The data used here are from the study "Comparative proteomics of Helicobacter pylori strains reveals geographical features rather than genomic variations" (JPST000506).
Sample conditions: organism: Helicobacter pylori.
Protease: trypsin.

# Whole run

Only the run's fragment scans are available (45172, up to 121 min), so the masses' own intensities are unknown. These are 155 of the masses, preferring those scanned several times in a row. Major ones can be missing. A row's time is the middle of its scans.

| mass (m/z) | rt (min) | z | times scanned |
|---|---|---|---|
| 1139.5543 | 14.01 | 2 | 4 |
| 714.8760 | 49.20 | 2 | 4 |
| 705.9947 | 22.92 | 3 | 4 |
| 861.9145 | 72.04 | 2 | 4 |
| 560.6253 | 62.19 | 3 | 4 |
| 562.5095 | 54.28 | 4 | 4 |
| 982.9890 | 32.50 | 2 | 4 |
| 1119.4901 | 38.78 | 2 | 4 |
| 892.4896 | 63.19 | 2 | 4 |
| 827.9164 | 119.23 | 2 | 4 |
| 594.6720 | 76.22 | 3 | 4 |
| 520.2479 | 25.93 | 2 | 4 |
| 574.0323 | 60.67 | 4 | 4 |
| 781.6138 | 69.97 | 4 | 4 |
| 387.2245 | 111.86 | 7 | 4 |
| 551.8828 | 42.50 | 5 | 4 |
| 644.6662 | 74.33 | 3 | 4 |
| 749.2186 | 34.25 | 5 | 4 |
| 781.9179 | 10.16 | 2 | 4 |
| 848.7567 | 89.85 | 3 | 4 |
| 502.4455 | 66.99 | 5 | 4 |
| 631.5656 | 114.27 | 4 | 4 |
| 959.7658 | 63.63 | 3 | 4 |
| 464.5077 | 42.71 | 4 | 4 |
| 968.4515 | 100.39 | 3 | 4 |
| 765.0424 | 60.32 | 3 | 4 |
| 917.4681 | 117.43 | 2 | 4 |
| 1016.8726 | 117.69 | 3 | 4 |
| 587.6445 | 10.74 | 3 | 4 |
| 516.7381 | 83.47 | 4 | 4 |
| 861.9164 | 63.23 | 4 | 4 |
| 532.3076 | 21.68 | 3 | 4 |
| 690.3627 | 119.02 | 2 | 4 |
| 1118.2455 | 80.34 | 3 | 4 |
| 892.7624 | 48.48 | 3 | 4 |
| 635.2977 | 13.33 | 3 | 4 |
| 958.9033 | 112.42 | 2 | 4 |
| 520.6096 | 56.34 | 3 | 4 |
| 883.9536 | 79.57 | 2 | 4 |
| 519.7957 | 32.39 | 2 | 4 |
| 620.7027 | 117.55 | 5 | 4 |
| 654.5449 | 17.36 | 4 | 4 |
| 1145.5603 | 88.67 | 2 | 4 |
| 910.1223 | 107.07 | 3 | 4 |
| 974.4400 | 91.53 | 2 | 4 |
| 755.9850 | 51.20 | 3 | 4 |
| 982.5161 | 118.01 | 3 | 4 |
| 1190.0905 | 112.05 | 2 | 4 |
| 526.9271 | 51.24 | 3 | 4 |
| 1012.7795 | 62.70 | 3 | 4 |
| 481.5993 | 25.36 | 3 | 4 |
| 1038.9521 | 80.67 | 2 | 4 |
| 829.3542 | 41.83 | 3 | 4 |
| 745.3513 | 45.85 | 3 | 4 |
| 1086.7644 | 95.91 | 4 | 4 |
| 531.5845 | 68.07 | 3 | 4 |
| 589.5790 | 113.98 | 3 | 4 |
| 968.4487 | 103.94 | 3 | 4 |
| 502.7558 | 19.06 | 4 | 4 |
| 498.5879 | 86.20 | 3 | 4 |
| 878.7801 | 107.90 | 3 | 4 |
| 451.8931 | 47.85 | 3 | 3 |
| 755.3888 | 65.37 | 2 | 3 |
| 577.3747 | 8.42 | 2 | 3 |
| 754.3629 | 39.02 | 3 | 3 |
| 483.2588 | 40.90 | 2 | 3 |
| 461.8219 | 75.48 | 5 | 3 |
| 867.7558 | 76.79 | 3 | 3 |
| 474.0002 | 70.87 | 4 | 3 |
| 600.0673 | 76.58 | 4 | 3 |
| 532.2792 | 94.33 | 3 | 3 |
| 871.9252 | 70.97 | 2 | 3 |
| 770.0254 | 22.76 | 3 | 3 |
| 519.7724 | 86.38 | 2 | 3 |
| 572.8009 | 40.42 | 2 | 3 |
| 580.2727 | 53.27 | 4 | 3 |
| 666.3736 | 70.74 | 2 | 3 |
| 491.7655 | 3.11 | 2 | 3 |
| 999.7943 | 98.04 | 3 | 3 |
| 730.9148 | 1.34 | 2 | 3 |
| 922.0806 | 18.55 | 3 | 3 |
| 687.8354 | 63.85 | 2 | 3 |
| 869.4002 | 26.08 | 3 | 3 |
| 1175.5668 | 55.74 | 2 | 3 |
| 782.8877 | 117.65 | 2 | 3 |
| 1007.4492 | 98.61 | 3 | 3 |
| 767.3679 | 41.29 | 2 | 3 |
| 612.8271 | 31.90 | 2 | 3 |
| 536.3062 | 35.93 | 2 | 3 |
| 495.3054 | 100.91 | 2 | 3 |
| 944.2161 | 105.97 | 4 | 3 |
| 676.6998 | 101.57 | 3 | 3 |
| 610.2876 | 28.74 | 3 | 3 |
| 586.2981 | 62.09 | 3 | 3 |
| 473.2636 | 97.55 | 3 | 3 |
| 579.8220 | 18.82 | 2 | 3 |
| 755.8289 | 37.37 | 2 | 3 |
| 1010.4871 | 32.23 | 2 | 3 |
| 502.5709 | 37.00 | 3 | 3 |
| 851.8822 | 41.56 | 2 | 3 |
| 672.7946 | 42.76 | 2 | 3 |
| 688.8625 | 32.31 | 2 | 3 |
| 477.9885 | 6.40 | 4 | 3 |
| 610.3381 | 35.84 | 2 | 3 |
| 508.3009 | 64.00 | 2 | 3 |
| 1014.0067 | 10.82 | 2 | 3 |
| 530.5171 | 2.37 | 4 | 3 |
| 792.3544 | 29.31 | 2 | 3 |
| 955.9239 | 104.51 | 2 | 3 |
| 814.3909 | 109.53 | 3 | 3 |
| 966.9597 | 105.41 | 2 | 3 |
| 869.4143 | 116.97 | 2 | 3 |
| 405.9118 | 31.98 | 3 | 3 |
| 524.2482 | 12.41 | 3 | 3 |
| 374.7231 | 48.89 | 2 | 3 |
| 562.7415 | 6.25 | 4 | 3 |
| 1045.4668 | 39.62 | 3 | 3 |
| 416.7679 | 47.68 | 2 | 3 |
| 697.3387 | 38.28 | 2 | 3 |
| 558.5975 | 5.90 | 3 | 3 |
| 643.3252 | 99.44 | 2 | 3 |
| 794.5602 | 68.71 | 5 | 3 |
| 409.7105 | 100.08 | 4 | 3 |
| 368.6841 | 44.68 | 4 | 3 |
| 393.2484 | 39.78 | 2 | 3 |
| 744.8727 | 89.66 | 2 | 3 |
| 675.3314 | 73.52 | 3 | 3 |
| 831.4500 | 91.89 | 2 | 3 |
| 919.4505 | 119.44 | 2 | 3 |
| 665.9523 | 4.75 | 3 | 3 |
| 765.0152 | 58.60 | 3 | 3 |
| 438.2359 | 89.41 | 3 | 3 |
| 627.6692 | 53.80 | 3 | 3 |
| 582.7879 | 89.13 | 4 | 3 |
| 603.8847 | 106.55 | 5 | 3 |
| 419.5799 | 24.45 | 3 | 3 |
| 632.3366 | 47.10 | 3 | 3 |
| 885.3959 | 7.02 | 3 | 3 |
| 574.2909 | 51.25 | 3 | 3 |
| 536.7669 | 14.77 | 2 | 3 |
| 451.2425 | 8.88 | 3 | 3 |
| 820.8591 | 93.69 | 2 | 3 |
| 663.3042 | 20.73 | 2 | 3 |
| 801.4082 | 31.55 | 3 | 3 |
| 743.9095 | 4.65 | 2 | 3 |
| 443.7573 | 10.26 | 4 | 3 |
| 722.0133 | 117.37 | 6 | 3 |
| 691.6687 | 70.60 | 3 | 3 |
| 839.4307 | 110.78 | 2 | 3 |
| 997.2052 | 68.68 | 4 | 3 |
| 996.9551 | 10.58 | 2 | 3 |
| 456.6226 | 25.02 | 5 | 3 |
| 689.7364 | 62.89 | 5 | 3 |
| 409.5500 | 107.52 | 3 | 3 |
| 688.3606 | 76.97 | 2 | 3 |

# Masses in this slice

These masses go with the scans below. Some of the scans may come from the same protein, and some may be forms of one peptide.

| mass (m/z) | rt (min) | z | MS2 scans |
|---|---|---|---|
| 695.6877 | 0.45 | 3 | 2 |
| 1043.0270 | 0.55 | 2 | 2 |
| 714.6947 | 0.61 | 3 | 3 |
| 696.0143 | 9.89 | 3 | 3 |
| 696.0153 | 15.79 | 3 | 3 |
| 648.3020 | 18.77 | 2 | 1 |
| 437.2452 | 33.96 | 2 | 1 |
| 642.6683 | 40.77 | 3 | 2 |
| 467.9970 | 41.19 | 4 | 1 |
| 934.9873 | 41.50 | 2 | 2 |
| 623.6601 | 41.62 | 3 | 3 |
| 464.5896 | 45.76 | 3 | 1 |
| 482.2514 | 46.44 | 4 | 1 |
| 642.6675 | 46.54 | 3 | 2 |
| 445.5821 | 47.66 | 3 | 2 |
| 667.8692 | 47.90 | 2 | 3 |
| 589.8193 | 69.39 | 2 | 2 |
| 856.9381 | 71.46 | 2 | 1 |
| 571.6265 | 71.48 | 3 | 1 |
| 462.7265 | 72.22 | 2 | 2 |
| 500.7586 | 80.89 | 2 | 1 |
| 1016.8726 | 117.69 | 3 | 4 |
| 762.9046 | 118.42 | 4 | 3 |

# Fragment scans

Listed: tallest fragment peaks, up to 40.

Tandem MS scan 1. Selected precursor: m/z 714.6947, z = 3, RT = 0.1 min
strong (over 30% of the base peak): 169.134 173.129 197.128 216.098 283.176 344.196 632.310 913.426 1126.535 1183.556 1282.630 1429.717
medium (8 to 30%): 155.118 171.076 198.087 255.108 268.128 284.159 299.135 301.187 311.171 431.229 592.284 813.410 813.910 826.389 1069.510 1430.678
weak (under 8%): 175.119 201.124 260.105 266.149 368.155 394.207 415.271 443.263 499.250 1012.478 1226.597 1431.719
Possible peptides:
* AGSITSPVFVGGGVSH(+57.02)GATNNR (confidence 0.75)
Annotated peaks: {"y1": 175.12, "y6": 632.31, "y7": 826.39, "y8": 913.43, "y9": 1012.48, "y10": 1069.51, "y11": 1126.54, "y12": 1183.56, "y12²⁺": 592.28, "y13": 1282.63, "y16²⁺": 813.41, "b3": 216.10, "b3-H2O": 198.09, "b4-H2O": 311.17, "b6-H2O": 499.25, "int PV-CO": 169.13, "int SI-CO": 173.13, "int PV": 197.13, "int SI": 201.12, "int SPV-H2O": 266.15, "int SPV": 284.16, "int PVF": 344.20, "int SPVF": 431.23, "int PVFV": 443.26, "y16²⁺ isotope": 813.91}

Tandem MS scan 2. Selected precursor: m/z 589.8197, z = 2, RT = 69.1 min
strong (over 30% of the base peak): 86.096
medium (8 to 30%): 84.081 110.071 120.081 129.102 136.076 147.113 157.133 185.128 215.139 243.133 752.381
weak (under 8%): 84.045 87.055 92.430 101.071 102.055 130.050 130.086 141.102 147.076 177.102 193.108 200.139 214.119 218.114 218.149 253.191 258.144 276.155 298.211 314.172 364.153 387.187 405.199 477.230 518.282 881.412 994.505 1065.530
Possible peptides:
* LALEYALEEK (confidence 0.99)
Annotated peaks: {"y1": 147.11, "y2": 276.16, "y3": 405.20, "y4": 518.28, "y6": 752.38, "y7": 881.41, "y8": 994.51, "y9": 1065.53, "b2": 185.13, "b3": 298.21, "y1-H2O": 129.10, "y1-NH3": 130.09, "y2-H2O": 258.14, "y3-H2O": 387.19, "a2": 157.13, "int LE-CO": 215.14, "int LE": 243.13, "int ALE": 314.17, "int ALEY": 477.23, "imm. E-H2O": 84.05, "imm. K-NH3": 84.08, "imm. L/I": 86.10, "imm. E": 102.06, "imm. Y": 136.08}

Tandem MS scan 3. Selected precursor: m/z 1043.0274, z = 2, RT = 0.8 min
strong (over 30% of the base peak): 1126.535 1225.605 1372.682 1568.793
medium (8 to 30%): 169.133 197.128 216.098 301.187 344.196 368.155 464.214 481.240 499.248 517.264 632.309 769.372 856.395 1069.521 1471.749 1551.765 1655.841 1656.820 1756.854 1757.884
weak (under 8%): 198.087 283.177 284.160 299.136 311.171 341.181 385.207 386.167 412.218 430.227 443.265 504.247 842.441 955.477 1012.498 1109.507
Possible peptides:
* AGSITSPVFVGGGVSHGATNNR (confidence 0.99)
Annotated peaks: {"y4": 504.25, "y6": 632.31, "y7": 769.37, "y8": 856.40, "y9": 955.48, "y10": 1012.50, "y11": 1069.52, "y12": 1126.54, "y13": 1225.61, "y14": 1372.68, "y15": 1471.75, "y16": 1568.79, "y17": 1655.84, "y18": 1756.85, "b3": 216.10, "b5": 430.23, "b6": 517.26, "y12-NH3": 1109.51, "y16-NH3": 1551.77, "b3-H2O": 198.09, "b4-H2O": 311.17, "b5-H2O": 412.22, "b6-H2O": 499.25, "b9-H2O": 842.44, "int PV-CO": 169.13, "int PV": 197.13, "int SPV": 284.16, "int PVF": 344.20, "int TSPV": 385.21, "int PVFV": 443.27}

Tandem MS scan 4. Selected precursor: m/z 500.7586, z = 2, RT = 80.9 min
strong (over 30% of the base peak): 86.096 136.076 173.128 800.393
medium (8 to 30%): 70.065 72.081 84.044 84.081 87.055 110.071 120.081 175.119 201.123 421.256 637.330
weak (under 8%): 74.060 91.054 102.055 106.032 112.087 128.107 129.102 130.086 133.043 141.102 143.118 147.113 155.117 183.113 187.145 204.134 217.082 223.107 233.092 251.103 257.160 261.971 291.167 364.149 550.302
Possible peptides:
* SLYSEFVR (confidence 0.99)
Annotated peaks: {"y1": 175.12, "y3": 421.26, "y4": 550.30, "y5": 637.33, "y6": 800.39, "b2": 201.12, "y2-NH3": 257.16, "b2-H2O": 183.11, "a2": 173.13, "int SE": 217.08, "int YS-CO": 223.11, "int YS-H2O": 233.09, "int YS": 251.10, "int SEF": 364.15, "imm. V": 72.08, "imm. E-H2O": 84.04, "imm. L/I": 86.10, "imm. E": 102.06, "imm. R-NH3": 112.09, "imm. F": 120.08, "imm. Y": 136.08}

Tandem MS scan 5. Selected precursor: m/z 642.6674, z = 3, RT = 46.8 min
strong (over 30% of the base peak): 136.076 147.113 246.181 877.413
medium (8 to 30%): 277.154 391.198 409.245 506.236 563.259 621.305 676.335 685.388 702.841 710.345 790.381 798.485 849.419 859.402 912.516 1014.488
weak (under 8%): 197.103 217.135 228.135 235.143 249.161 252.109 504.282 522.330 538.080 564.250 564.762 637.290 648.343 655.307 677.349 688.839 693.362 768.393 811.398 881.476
Possible peptides:
* (+57.02)-RYEGINSHNLYLYVK (confidence 0.75)
Annotated peaks: {"y1": 147.11, "y2": 246.18, "y3": 409.25, "y4": 522.33, "y5": 685.39, "y6": 798.49, "y7": 912.52, "b3": 506.24, "b4": 563.26, "b5": 676.34, "b6": 790.38, "b7": 877.41, "b8": 1014.49, "b9²⁺": 564.76, "b10²⁺": 621.31, "b11²⁺": 702.84, "b7-H2O": 859.40, "a5": 648.34, "a7": 849.42, "int IN": 228.14, "int LY-CO": 249.16, "int HN": 252.11, "int LY": 277.15, "int NLY": 391.20, "int NLYL": 504.28, "imm. Y": 136.08}

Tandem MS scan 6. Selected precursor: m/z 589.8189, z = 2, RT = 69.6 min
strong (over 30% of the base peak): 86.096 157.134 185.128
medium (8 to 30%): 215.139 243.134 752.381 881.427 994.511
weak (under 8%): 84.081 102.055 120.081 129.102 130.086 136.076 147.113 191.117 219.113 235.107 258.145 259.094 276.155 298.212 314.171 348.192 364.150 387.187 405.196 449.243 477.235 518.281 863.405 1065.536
The same precursor as scan 2. The peaks in common include that scan's y1, y2, y3, y4, y6, y7, y8 and y9.
Possible peptides:
* LALEYALEEK (confidence 0.99)
Annotated peaks: {"y1": 147.11, "y2": 276.16, "y3": 405.20, "y4": 518.28, "y6": 752.38, "y7": 881.43, "y8": 994.51, "y9": 1065.54, "b2": 185.13, "b3": 298.21, "y1-H2O": 129.10, "y1-NH3": 130.09, "y2-H2O": 258.15, "y3-H2O": 387.19, "y7-H2O": 863.41, "a2": 157.13, "int LE-CO": 215.14, "int YA": 235.11, "int LE": 243.13, "int EE": 259.09, "int ALE": 314.17, "int YAL": 348.19, "int EYA": 364.15, "int ALEY": 477.24, "imm. K-NH3": 84.08, "imm. L/I": 86.10, "imm. E": 102.06, "imm. Y": 136.08}

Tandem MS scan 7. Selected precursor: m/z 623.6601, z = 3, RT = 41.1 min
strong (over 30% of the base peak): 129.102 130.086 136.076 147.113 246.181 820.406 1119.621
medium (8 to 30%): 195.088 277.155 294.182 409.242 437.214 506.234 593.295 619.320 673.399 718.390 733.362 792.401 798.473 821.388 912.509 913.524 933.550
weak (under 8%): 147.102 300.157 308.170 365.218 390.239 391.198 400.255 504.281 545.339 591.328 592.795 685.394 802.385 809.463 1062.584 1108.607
Possible peptides:
* RYEGINSHNLYLYVK (confidence 0.99)
Annotated peaks: {"y1": 147.11, "y2": 246.18, "y3": 409.24, "y5": 685.39, "y6": 798.47, "y7": 912.51, "b4": 506.23, "b5": 619.32, "b6": 733.36, "b7": 820.41, "b10²⁺": 592.80, "y1-H2O": 129.10, "y1-NH3": 130.09, "b7-H2O": 802.39, "a5": 591.33, "a7": 792.40, "int LY": 277.16, "int EGI": 300.16, "int LYL": 390.24, "int NLY": 391.20, "int NLYL": 504.28, "imm. Y": 136.08}
Further peaks fit a co-eluting peptide: HGIEPIAYAFK [z=2] - b2 195.09, y2 294.18, b3 308.17, y3 365.22, b4 437.21, b7 718.39, y10 1108.61

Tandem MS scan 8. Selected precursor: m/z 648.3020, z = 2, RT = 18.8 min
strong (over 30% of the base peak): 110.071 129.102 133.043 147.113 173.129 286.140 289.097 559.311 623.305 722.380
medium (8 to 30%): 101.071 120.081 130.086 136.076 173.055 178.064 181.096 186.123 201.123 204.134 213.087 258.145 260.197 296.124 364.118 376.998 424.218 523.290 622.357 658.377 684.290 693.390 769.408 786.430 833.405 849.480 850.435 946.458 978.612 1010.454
Possible peptides:
* DGLC(+57.02)QVSM(+15.99)ELK (confidence 0.99)
Annotated peaks: {"y1": 147.11, "y2": 260.20, "y5": 623.31, "y6": 722.38, "y7": 850.44, "y8": 1010.45, "b2": 173.06, "b3": 286.14, "y1-H2O": 129.10, "y1-NH3": 130.09, "y5-CH4SO": 559.31, "y6-CH4SO": 658.38, "y7-CH4SO": 786.43, "y7-NH3": 833.41, "a3": 258.15, "int SM(+15.99)E": 364.12, "imm. Q": 101.07, "imm. C(cam)": 133.04}
Further peaks fit a co-eluting peptide: HGDISSSPDTVGVAVVNYK [z=3] - y3 424.22, y4 523.29, y5 622.36, b7 684.29, y6 693.39, y8 849.48

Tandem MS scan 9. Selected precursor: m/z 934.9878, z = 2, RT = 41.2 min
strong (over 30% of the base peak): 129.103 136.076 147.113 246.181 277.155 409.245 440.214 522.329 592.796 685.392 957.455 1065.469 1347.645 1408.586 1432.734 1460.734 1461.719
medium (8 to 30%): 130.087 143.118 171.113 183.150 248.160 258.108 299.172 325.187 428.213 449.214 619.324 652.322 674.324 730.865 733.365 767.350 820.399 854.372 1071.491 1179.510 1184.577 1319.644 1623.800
The same neutral mass as scan 7, at another charge and at about the same time. The peaks in common include scan 7's b5, b6, b7, b10²⁺, y1, y2, y3 and y5.
Possible peptides:
* RYEGINSHNLYLYVK (confidence 0.99)
Annotated peaks: {"y1": 147.11, "y2": 246.18, "y3": 409.25, "y4": 522.33, "y5": 685.39, "b3": 449.21, "b5": 619.32, "b6": 733.37, "b7": 820.40, "b8": 957.46, "b9": 1071.49, "b10": 1184.58, "b10²⁺": 592.80, "b11": 1347.65, "b11²⁺": 674.32, "b12": 1460.73, "b12²⁺": 730.87, "b13": 1623.80, "y1-H2O": 129.10, "y1-NH3": 130.09, "a11": 1319.64, "a12": 1432.73, "int LY": 277.16, "imm. Y": 136.08}
Further peaks fit a co-eluting peptide: GLQELNETNANPLNDNPNSDSSTETK [z=3] - b2 171.11, y2 248.16, b3 299.17, b4 428.21, y8 854.37, y10 1065.47, y11 1179.51, y13 1408.59

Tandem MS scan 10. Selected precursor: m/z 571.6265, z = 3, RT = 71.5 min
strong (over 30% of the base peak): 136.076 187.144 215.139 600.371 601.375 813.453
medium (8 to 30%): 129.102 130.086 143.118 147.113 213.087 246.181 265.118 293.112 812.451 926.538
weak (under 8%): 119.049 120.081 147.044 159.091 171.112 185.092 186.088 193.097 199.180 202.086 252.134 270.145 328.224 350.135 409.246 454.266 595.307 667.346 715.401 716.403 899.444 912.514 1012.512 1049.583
Against scan 7, the neutral mass is about 156.10 Da lighter. Shared peaks include scan 7's y1, y2, y3 and y7. Moved by the same mass: that scan's b4 to 350.14 (b3 here).
Possible peptides:
* YEGINSHNLYLYVK (confidence 0.99)
Annotated peaks: {"y1": 147.11, "y2": 246.18, "y3": 409.25, "y7": 912.51, "y8": 1049.58, "b2": 293.11, "b3": 350.14, "y1-H2O": 129.10, "y1-NH3": 130.09, "a2": 265.12, "imm. Y": 136.08}
Further peaks fit a co-eluting peptide: TLLPDPATLAK [z=2] - b2 215.14, b3 328.22, y6 600.37, y7 715.40, y8 812.45

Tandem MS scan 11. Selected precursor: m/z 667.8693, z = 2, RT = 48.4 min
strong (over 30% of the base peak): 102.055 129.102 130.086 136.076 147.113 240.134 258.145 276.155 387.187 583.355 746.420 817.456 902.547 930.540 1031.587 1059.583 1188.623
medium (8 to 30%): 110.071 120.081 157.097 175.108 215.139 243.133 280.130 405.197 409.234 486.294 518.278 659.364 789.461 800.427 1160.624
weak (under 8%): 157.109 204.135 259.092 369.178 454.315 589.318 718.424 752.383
Against scan 2, this peptide measures about 156.10 Da heavier. Shared peaks include that scan's y1, y2, y3, y4 and y6. Moved by the same mass: that scan's b3 to 454.32 (b4 here).
Possible peptides:
* RLALEYALEEK (confidence 0.99)
Annotated peaks: {"y1": 147.11, "y2": 276.16, "y3": 405.20, "y4": 518.28, "y5": 589.32, "y6": 752.38, "b4": 454.32, "b5": 583.36, "b6": 746.42, "b7": 817.46, "b7²⁺": 409.23, "b8": 930.54, "b9": 1059.58, "b10": 1188.62, "y1-H2O": 129.10, "y1-NH3": 130.09, "y2-H2O": 258.15, "y3-H2O": 387.19, "y10-H2O": 1160.62, "b7-NH3": 800.43, "a6": 718.42, "a7": 789.46, "a8": 902.55, "a9": 1031.59, "int LE-CO": 215.14, "int LE": 243.13, "int EE": 259.09, "imm. E": 102.06, "imm. Y": 136.08}

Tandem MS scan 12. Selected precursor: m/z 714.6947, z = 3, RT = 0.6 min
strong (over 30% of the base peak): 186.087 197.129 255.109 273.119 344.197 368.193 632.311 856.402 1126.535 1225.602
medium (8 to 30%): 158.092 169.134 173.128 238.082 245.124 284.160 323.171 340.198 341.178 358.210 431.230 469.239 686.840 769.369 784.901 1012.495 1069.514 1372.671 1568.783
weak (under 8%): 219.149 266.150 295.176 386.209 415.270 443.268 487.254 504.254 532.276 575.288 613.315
Relative to scan 3, this peptide measures about 57.02 Da heavier. Recurring here: that scan's y7, y8, y10, y11, y12, y13, y14 and y16. Moved by the same mass: that scan's b3 to 273.12, b5 to 487.25.
Possible peptides:
* (+57.02)-AGSITSPVFVGGGVSHGATNNR (confidence 0.75)
Annotated peaks: {"y4": 504.25, "y5": 575.29, "y6": 632.31, "y7": 769.37, "y8": 856.40, "y10": 1012.50, "y11": 1069.51, "y12": 1126.54, "y13": 1225.60, "y14": 1372.67, "y14²⁺": 686.84, "y16": 1568.78, "y16²⁺": 784.90, "b2": 186.09, "b3": 273.12, "b5": 487.25, "b3-H2O": 255.11, "b4-H2O": 368.19, "b5-H2O": 469.24, "a2": 158.09, "a3": 245.12, "int PV-CO": 169.13, "int PV": 197.13, "int SPV-H2O": 266.15, "int SPV": 284.16, "int PVF": 344.20, "int SPVF": 431.23, "int PVFV": 443.27}

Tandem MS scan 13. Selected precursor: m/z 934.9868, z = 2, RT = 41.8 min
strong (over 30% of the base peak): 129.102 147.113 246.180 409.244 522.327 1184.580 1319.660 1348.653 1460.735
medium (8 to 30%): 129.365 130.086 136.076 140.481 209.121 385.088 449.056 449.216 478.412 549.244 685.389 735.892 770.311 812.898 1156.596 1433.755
Same neutral mass as scan 7, in a different charge state. Shared peaks include that scan's y1, y2, y3 and y5.
Possible peptides:
* RYEGINSHNLYLYVK (confidence 0.90)
Annotated peaks: {"y1": 147.11, "y2": 246.18, "y3": 409.24, "y4": 522.33, "y5": 685.39, "b3": 449.22, "b10": 1184.58, "b12": 1460.74, "y1-H2O": 129.10, "y1-NH3": 130.09, "imm. Y": 136.08}

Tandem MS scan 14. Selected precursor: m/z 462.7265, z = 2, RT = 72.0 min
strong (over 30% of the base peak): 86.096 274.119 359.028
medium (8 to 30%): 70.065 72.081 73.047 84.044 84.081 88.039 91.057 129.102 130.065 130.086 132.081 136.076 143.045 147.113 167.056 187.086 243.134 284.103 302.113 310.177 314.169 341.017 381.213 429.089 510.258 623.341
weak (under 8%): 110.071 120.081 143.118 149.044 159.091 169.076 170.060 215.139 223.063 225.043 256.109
Possible peptides:
* DWLEAYK (confidence 0.99)
Annotated peaks: {"y1": 147.11, "y2": 310.18, "y3": 381.21, "y4": 510.26, "y5": 623.34, "b2": 302.11, "y1-H2O": 129.10, "y1-NH3": 130.09, "b2-H2O": 284.10, "a1": 88.04, "a2": 274.12, "int LE-CO": 215.14, "int LE": 243.13, "int LEA": 314.17, "imm. E-H2O": 84.04, "imm. K-NH3": 84.08, "imm. L/I": 86.10, "imm. Y": 136.08, "imm. W": 159.09}

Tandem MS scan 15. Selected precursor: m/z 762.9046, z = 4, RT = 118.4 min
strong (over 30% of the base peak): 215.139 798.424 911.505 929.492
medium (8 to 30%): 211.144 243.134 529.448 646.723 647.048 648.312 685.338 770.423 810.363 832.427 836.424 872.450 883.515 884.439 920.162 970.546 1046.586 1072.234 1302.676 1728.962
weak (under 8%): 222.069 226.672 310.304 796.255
Possible peptides:
* RNTNAQLIPPSANGLQAPIYPPTNFTPR (confidence 0.60)
Annotated peaks: {"y7": 832.43, "y8": 929.49, "y11": 1302.68, "b6": 685.34, "b7": 798.42, "b8": 911.51, "a7": 770.42, "a8": 883.52}

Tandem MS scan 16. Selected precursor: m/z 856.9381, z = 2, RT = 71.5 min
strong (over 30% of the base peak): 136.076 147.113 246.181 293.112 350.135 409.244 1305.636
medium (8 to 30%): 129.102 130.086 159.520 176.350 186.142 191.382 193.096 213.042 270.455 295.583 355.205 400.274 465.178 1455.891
The same neutral mass as scan 10, in a different charge state and at about the same time. The peaks in common include that scan's b2, b3, y1, y2 and y3.
Possible peptides:
* YEGINSHNLYLYVK (confidence 0.90)
Annotated peaks: {"y1": 147.11, "y2": 246.18, "y3": 409.24, "b2": 293.11, "b3": 350.14, "y1-H2O": 129.10, "y1-NH3": 130.09, "imm. Y": 136.08}

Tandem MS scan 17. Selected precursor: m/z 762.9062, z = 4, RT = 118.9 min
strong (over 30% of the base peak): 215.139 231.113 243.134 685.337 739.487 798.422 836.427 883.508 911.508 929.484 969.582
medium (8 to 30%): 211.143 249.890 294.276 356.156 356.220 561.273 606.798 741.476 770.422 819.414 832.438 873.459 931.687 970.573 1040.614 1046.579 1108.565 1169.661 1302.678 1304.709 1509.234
Possible peptides:
* RNTNAQLIPPSANGLQAPIYPPTNFTPR (confidence 0.60)
Annotated peaks: {"y7": 832.44, "y8": 929.48, "y11": 1302.68, "b6": 685.34, "b7": 798.42, "b8": 911.51, "a7": 770.42, "a8": 883.51}

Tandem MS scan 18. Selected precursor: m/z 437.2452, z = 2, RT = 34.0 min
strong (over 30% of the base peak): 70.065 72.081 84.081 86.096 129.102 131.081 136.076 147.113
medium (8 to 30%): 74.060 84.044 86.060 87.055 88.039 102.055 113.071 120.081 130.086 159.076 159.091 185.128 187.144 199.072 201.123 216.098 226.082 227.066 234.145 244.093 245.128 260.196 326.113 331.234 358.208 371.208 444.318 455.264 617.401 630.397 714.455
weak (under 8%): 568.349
Possible peptides:
* NEWIALK (confidence 0.99)
Annotated peaks: {"y1": 147.11, "y2": 260.20, "y3": 331.23, "y4": 444.32, "y5": 630.40, "b2": 244.09, "y1-H2O": 129.10, "y1-NH3": 130.09, "b2-H2O": 226.08, "b2-NH3": 227.07, "a1": 87.06, "a2": 216.10, "int IA": 185.13, "int WIA": 371.21, "imm. E-H2O": 84.04, "imm. K-NH3": 84.08, "imm. L/I": 86.10, "imm. E": 102.06, "imm. W": 159.09}

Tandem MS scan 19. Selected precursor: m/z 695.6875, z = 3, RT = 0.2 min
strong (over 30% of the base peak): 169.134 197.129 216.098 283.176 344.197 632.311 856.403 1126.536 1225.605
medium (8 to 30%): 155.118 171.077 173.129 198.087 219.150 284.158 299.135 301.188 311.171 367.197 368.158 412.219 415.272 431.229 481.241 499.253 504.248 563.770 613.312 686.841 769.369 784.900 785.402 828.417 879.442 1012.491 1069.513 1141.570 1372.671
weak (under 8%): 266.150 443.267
Same neutral mass as scan 3, in a different charge state. The peaks in common include that scan's y6, y7, y8, y10, y11, y12, y13 and y14.
Possible peptides:
* AGSITSPVFVGGGVSHGATNNR (confidence 0.99)
Annotated peaks: {"y4": 504.25, "y6": 632.31, "y7": 769.37, "y8": 856.40, "y10": 1012.49, "y11": 1069.51, "y12": 1126.54, "y12²⁺": 563.77, "y13": 1225.61, "y14": 1372.67, "y14²⁺": 686.84, "y16²⁺": 784.90, "y17²⁺": 828.42, "b3": 216.10, "b3-H2O": 198.09, "b4-H2O": 311.17, "b5-H2O": 412.22, "b6-H2O": 499.25, "int PV-CO": 169.13, "int PV": 197.13, "int SPV-H2O": 266.15, "int SPV": 284.16, "int PVF": 344.20, "int SPVF": 431.23, "int PVFV": 443.27, "y16²⁺ isotope": 785.40}

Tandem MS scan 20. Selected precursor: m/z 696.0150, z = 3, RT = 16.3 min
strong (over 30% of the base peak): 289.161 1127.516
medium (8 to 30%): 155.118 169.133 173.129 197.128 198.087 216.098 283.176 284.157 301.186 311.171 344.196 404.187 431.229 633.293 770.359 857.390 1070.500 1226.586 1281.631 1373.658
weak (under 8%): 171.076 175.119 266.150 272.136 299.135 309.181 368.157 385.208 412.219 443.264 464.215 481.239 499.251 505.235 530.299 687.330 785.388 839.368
Against scan 19, this peptide measures about 0.98 Da heavier. Shared peaks include scan 19's b3. Moved by the same mass: scan 19's y4 to 505.24, y6 to 633.29, y7 to 770.36, y8 to 857.39, y11 to 1070.50.
Possible peptides:
* AGSITSPVFVGGGVSHGATN(+0.98)NR (confidence 0.98)
Annotated peaks: {"y1": 175.12, "y2": 289.16, "y3": 404.19, "y4": 505.24, "y6": 633.29, "y7": 770.36, "y8": 857.39, "y11": 1070.50, "y12": 1127.52, "y13": 1226.59, "y14": 1373.66, "y14²⁺": 687.33, "y16²⁺": 785.39, "b3": 216.10, "y2-NH3": 272.14, "y8-H2O": 839.37, "b3-H2O": 198.09, "b4-H2O": 311.17, "b5-H2O": 412.22, "b6-H2O": 499.25, "int PV-CO": 169.13, "int PV": 197.13, "int PVF": 344.20, "int TSPV": 385.21, "int SPVF": 431.23, "int PVFV": 443.26}

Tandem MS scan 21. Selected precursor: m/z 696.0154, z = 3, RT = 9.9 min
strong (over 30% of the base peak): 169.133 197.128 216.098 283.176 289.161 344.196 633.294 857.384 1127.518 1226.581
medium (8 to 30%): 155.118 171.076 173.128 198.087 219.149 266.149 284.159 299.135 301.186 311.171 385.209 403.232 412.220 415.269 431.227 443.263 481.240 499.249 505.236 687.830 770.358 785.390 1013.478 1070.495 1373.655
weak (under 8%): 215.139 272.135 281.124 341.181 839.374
Same precursor as scan 20, but 6 min earlier. The peaks in common include that scan's y6, y7, y8, y11, y12, y13, y14 and y16²⁺.
Possible peptides:
* AGSITSPVFVGGGVSHGATN(+0.98)NR (confidence 0.98)
Annotated peaks: {"y2": 289.16, "y4": 505.24, "y6": 633.29, "y7": 770.36, "y8": 857.38, "y10": 1013.48, "y11": 1070.50, "y12": 1127.52, "y13": 1226.58, "y14": 1373.66, "y16²⁺": 785.39, "b3": 216.10, "y2-NH3": 272.14, "y8-H2O": 839.37, "b3-H2O": 198.09, "b4-H2O": 311.17, "b5-H2O": 412.22, "b6-H2O": 499.25, "int PV-CO": 169.13, "int PV": 197.13, "int IT": 215.14, "int SPV-H2O": 266.15, "int SPV": 284.16, "int PVF": 344.20, "int TSPV": 385.21, "int VFVG": 403.23, "int SPVF": 431.23, "int PVFV": 443.26}

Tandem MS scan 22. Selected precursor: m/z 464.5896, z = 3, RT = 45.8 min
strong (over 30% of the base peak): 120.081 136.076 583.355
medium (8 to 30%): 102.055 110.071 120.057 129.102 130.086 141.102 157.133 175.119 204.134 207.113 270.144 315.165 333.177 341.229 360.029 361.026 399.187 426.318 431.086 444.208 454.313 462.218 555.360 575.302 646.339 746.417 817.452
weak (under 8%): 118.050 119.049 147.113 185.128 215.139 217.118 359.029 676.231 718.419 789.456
Against scan 11, the neutral mass is about 57.02 Da heavier. Shared peaks include that scan's b4, b5, b6, b7 and y1. Shifted by that mass: scan 11's y2 to 333.18, y3 to 462.22, y4 to 575.30, y5 to 646.34.
Possible peptides:
* RLALEYALEE(+57.02)K (confidence 0.75)
Annotated peaks: {"y1": 147.11, "y2": 333.18, "y3": 462.22, "y4": 575.30, "y5": 646.34, "b3": 341.23, "b4": 454.31, "b5": 583.36, "b6": 746.42, "b7": 817.45, "y1-H2O": 129.10, "y1-NH3": 130.09, "y2-H2O": 315.17, "y3-H2O": 444.21, "a4": 426.32, "a5": 555.36, "a6": 718.42, "a7": 789.46, "int LA-CO": 157.13, "int LA": 185.13, "imm. E": 102.06, "imm. Y": 136.08}

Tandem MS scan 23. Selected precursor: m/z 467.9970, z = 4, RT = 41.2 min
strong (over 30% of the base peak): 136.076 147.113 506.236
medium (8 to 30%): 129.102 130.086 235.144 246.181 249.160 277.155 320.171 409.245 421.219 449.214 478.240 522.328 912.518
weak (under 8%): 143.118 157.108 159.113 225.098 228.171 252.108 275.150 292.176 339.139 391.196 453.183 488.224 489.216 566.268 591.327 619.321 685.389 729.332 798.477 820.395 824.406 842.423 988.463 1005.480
Same neutral mass as scan 13, at another charge. The peaks in common include that scan's b3, y1, y2, y3, y4 and y5.
Possible peptides:
* RYEGINSHNLYLYVK (confidence 0.99)
Annotated peaks: {"y1": 147.11, "y2": 246.18, "y3": 409.25, "y4": 522.33, "y5": 685.39, "y6": 798.48, "y7": 912.52, "b2": 320.17, "b3": 449.21, "b4": 506.24, "b5": 619.32, "b7": 820.40, "y1-H2O": 129.10, "y1-NH3": 130.09, "y2-H2O": 228.17, "b4-H2O": 488.22, "a2": 292.18, "a3": 421.22, "a4": 478.24, "a5": 591.33, "int SH": 225.10, "int LY-CO": 249.16, "int HN": 252.11, "int LY": 277.16, "int NSH": 339.14, "int NLY": 391.20, "int NSHN": 453.18, "imm. Y": 136.08}

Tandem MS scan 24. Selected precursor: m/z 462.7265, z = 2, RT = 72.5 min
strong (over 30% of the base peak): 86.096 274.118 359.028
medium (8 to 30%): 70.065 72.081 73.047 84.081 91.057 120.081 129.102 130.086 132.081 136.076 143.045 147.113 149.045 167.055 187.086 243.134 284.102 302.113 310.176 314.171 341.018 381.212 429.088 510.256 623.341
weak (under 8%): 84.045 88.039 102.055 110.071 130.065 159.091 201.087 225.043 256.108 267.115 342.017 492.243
The same precursor as scan 14. The peaks in common include scan 14's b2, y1, y2, y3, y4 and y5.
Possible peptides:
* DWLEAYK (confidence 0.99)
Annotated peaks: {"y1": 147.11, "y2": 310.18, "y3": 381.21, "y4": 510.26, "y5": 623.34, "b2": 302.11, "y1-H2O": 129.10, "y1-NH3": 130.09, "y4-H2O": 492.24, "b2-H2O": 284.10, "a1": 88.04, "a2": 274.12, "int EA": 201.09, "int LE": 243.13, "int LEA": 314.17, "imm. E-H2O": 84.05, "imm. K-NH3": 84.08, "imm. L/I": 86.10, "imm. E": 102.06, "imm. Y": 136.08, "imm. W": 159.09}

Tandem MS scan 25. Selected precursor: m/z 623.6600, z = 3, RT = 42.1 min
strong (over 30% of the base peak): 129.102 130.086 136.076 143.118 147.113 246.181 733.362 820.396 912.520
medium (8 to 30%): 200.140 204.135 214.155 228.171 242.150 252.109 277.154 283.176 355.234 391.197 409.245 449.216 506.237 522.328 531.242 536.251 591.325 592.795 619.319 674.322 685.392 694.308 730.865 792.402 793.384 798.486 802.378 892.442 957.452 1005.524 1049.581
The same precursor as scan 7. Recurring here: that scan's b6, b7, b10²⁺, y1, y2, y3, y5 and y7.
Possible peptides:
* RYEGINSHNLYLYVK (confidence 0.99)
Annotated peaks: {"y1": 147.11, "y2": 246.18, "y3": 409.25, "y4": 522.33, "y5": 685.39, "y7": 912.52, "y8": 1049.58, "b3": 449.22, "b4": 506.24, "b5": 619.32, "b6": 733.36, "b7": 820.40, "b8": 957.45, "b9²⁺": 536.25, "b10²⁺": 592.80, "b11²⁺": 674.32, "b12²⁺": 730.87, "y1-H2O": 129.10, "y1-NH3": 130.09, "y2-H2O": 228.17, "b7-H2O": 802.38, "a5": 591.33, "a7": 792.40, "int HN": 252.11, "int LY": 277.15, "int NLY": 391.20, "imm. Y": 136.08}

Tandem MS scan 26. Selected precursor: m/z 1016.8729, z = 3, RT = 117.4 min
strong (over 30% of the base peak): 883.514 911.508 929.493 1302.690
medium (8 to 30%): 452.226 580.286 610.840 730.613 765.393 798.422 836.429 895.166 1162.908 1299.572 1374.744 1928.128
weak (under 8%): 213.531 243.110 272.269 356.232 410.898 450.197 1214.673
Possible peptides:
* RNTNAQLIPPSANGLQAPIYPPTNFTPR (confidence 0.60)
Annotated peaks: {"y8": 929.49, "y11": 1302.69, "b7": 798.42, "b8": 911.51, "a8": 883.51, "int ANG": 243.11}

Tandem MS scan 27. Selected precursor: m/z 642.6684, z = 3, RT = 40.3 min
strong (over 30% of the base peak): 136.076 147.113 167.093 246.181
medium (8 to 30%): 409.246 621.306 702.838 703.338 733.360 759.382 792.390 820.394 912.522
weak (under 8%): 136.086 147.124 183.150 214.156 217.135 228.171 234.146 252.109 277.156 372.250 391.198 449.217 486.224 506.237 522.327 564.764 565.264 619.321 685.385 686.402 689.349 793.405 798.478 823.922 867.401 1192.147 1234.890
Compared with scan 9, the neutral mass is about 57.02 Da heavier. The peaks in common include scan 9's b3, b5, b6, b7, y1, y2, y3 and y4. Shifted by that mass, divided by the ion's charge: that scan's b10²⁺ to 621.31, b11²⁺ to 702.84, b12²⁺ to 759.38.
Possible peptides:
* RYEGINSH(+57.02)NLYLYVK (confidence 0.90)
Annotated peaks: {"y1": 147.11, "y2": 246.18, "y3": 409.25, "y4": 522.33, "y6": 798.48, "y7": 912.52, "b3": 449.22, "b4": 506.24, "b5": 619.32, "b6": 733.36, "b7": 820.39, "b9²⁺": 564.76, "b10²⁺": 621.31, "b11²⁺": 702.84, "b12²⁺": 759.38, "y2-H2O": 228.17, "int LY": 277.16, "int NLY": 391.20, "imm. Y": 136.08, "b9²⁺ isotope": 565.26, "b11²⁺ isotope": 703.34}

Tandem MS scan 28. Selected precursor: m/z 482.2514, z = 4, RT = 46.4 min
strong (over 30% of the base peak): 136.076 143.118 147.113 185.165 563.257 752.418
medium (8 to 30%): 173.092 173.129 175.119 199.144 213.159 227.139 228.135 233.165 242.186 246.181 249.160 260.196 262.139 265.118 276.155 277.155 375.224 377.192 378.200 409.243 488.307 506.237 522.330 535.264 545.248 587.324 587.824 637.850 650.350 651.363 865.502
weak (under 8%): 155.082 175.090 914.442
The same neutral mass as scan 27, at another charge, but 6 min later. A modification may sit on another residue here, which would move the fragments between the two sites. The peaks in common include scan 27's y1, y2, y3 and y4.
Possible peptides:
* (+57.02)-RYEGINSHNLYLYVK (confidence 0.75)
Annotated peaks: {"y1": 147.11, "y2": 246.18, "y3": 409.24, "y4": 522.33, "b2": 377.19, "b3": 506.24, "b4": 563.26, "b4-H2O": 545.25, "a4": 535.26, "imm. Y": 136.08}

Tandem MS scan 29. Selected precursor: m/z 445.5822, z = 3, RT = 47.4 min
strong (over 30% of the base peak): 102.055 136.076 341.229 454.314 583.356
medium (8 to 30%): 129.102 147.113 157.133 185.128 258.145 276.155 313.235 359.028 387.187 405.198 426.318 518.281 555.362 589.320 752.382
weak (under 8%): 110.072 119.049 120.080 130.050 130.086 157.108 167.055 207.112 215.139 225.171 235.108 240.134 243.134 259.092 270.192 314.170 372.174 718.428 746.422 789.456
Same neutral mass as scan 11, at another charge. Recurring here: scan 11's b5, b6, y1, y2, y3, y4, y5 and y6.
Possible peptides:
* RLALEYALEEK (confidence 0.99)
Annotated peaks: {"y1": 147.11, "y2": 276.16, "y3": 405.20, "y4": 518.28, "y5": 589.32, "y6": 752.38, "b2": 270.19, "b3": 341.23, "b4": 454.31, "b5": 583.36, "b6": 746.42, "y1-H2O": 129.10, "y1-NH3": 130.09, "y2-H2O": 258.15, "y3-H2O": 387.19, "a3": 313.24, "a4": 426.32, "a5": 555.36, "a6": 718.43, "int LA-CO": 157.13, "int LA": 185.13, "int YA-CO": 207.11, "int LE-CO": 215.14, "int YA": 235.11, "int LE": 243.13, "int EE": 259.09, "int ALE": 314.17, "int LEE": 372.17, "imm. E": 102.06, "imm. Y": 136.08}

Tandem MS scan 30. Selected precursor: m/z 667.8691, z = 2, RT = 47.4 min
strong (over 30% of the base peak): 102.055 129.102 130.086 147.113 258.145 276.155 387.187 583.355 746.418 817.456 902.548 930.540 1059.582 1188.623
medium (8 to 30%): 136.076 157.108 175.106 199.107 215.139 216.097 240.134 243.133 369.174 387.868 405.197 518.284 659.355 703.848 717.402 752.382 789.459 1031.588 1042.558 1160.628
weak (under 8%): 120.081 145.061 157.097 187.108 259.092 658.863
Same precursor as scan 11. Shared peaks include that scan's b8, b9, b10, y1, y2, y3, y4 and y6.
Possible peptides:
* RLALEYALEEK (confidence 0.99)
Annotated peaks: {"y1": 147.11, "y2": 276.16, "y3": 405.20, "y4": 518.28, "y6": 752.38, "b5": 583.36, "b6": 746.42, "b7": 817.46, "b8": 930.54, "b9": 1059.58, "b10": 1188.62, "y1-H2O": 129.10, "y1-NH3": 130.09, "y2-H2O": 258.15, "y3-H2O": 387.19, "y10-H2O": 1160.63, "b9-NH3": 1042.56, "a7": 789.46, "a8": 902.55, "a9": 1031.59, "prec-H2O²⁺": 658.86, "prec-NH3²⁺": 659.36, "int LE-CO": 215.14, "int LE": 243.13, "int EE": 259.09, "imm. E": 102.06, "imm. Y": 136.08}

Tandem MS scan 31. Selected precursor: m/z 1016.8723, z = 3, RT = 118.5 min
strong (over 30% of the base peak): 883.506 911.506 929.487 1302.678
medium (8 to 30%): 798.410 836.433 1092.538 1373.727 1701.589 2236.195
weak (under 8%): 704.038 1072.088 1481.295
Possible peptides:
* RNTNAQLIPPSANGLQAPIYPPTNFTPR (confidence 0.90)
Annotated peaks: {"y8": 929.49, "y9": 1092.54, "y11": 1302.68, "y12": 1373.73, "y15²⁺": 836.43, "b7": 798.41, "b8": 911.51, "a8": 883.51}

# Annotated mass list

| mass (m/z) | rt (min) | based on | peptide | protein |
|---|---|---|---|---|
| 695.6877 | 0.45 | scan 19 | AGSITSPVFVGGGVSHGATNNR | a variant or close relative of rplD |
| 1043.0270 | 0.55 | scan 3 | AGSITSPVFVGGGVSHGATNNR | a variant or close relative of rplD |
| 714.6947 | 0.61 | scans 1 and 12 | AGSITSPVFVGGGVSH(+57.02)GATNNR (uncertain) | a variant or close relative of rplD, if the peptide is right |
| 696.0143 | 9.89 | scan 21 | AGSITSPVFVGGGVSHGATN(+0.98)NR | a variant or close relative of rplD |
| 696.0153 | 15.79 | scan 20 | AGSITSPVFVGGGVSHGATN(+0.98)NR | a variant or close relative of rplD |
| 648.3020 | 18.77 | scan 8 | DGLC(+57.02)QVSM(+15.99)ELK | Lipoprotein (A0A2A6Z654) |
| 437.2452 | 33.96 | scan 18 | NEWIALK | a variant or close relative of prmA |
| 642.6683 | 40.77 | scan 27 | RYEGINSH(+57.02)NLYLYVK | rplD |
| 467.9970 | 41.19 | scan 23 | RYEGINSHNLYLYVK | rplD |
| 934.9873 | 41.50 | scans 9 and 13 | RYEGINSHNLYLYVK | rplD |
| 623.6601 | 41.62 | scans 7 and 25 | RYEGINSHNLYLYVK | rplD |
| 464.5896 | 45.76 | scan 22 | RLALEYALEE(+57.02)K (uncertain) | rplD, if the peptide is right |
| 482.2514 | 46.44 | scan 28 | (+57.02)-RYEGINSHNLYLYVK (uncertain) | rplD, if the peptide is right |
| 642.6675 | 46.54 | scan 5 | (+57.02)-RYEGINSHNLYLYVK (uncertain) | rplD, if the peptide is right |
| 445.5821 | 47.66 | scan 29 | RLALEYALEEK | rplD |
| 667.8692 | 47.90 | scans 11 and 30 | RLALEYALEEK | rplD |
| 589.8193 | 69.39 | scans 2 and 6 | LALEYALEEK | rplD |
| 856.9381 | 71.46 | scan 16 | YEGINSHNLYLYVK | rplD |
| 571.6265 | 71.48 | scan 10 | YEGINSHNLYLYVK | rplD |
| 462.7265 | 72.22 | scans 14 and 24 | DWLEAYK | prmA |
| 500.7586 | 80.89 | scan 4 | SLYSEFVR | prmA |
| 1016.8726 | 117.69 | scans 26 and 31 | RNTNAQLIPPSANGLQAPIYPPTNFTPR | Lipoprotein (A0A2A6Z654) |
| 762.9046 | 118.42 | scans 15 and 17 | RNTNAQLIPPSANGLQAPIYPPTNFTPR (uncertain) | Lipoprotein (A0A2A6Z654), if the peptide is right |

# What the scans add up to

- Scans 2, 3, 6, 7, 9, 10, 11, 13, 16, 19, 20, 21, 23, 25, 27, 29 and 30: 5 peptides of Large ribosomal subunit protein uL4 (rplD, Q9ZJR5) or of its close relatives. Scans 1, 5, 12, 22 and 28 may belong here too.
- Scans 4, 14, 18 and 24: 3 peptides of Ribosomal protein L11 methyltransferase (prmA, A0A7K1NYS3) or of its close relatives.
- Scans 8 and 31: 2 peptides of Lipoprotein (DD776_04525, A0A2A6Z654). These scans cover residues 29-56 and 176-186 of its 201 residues. Scans 15, 17 and 26 may belong here too.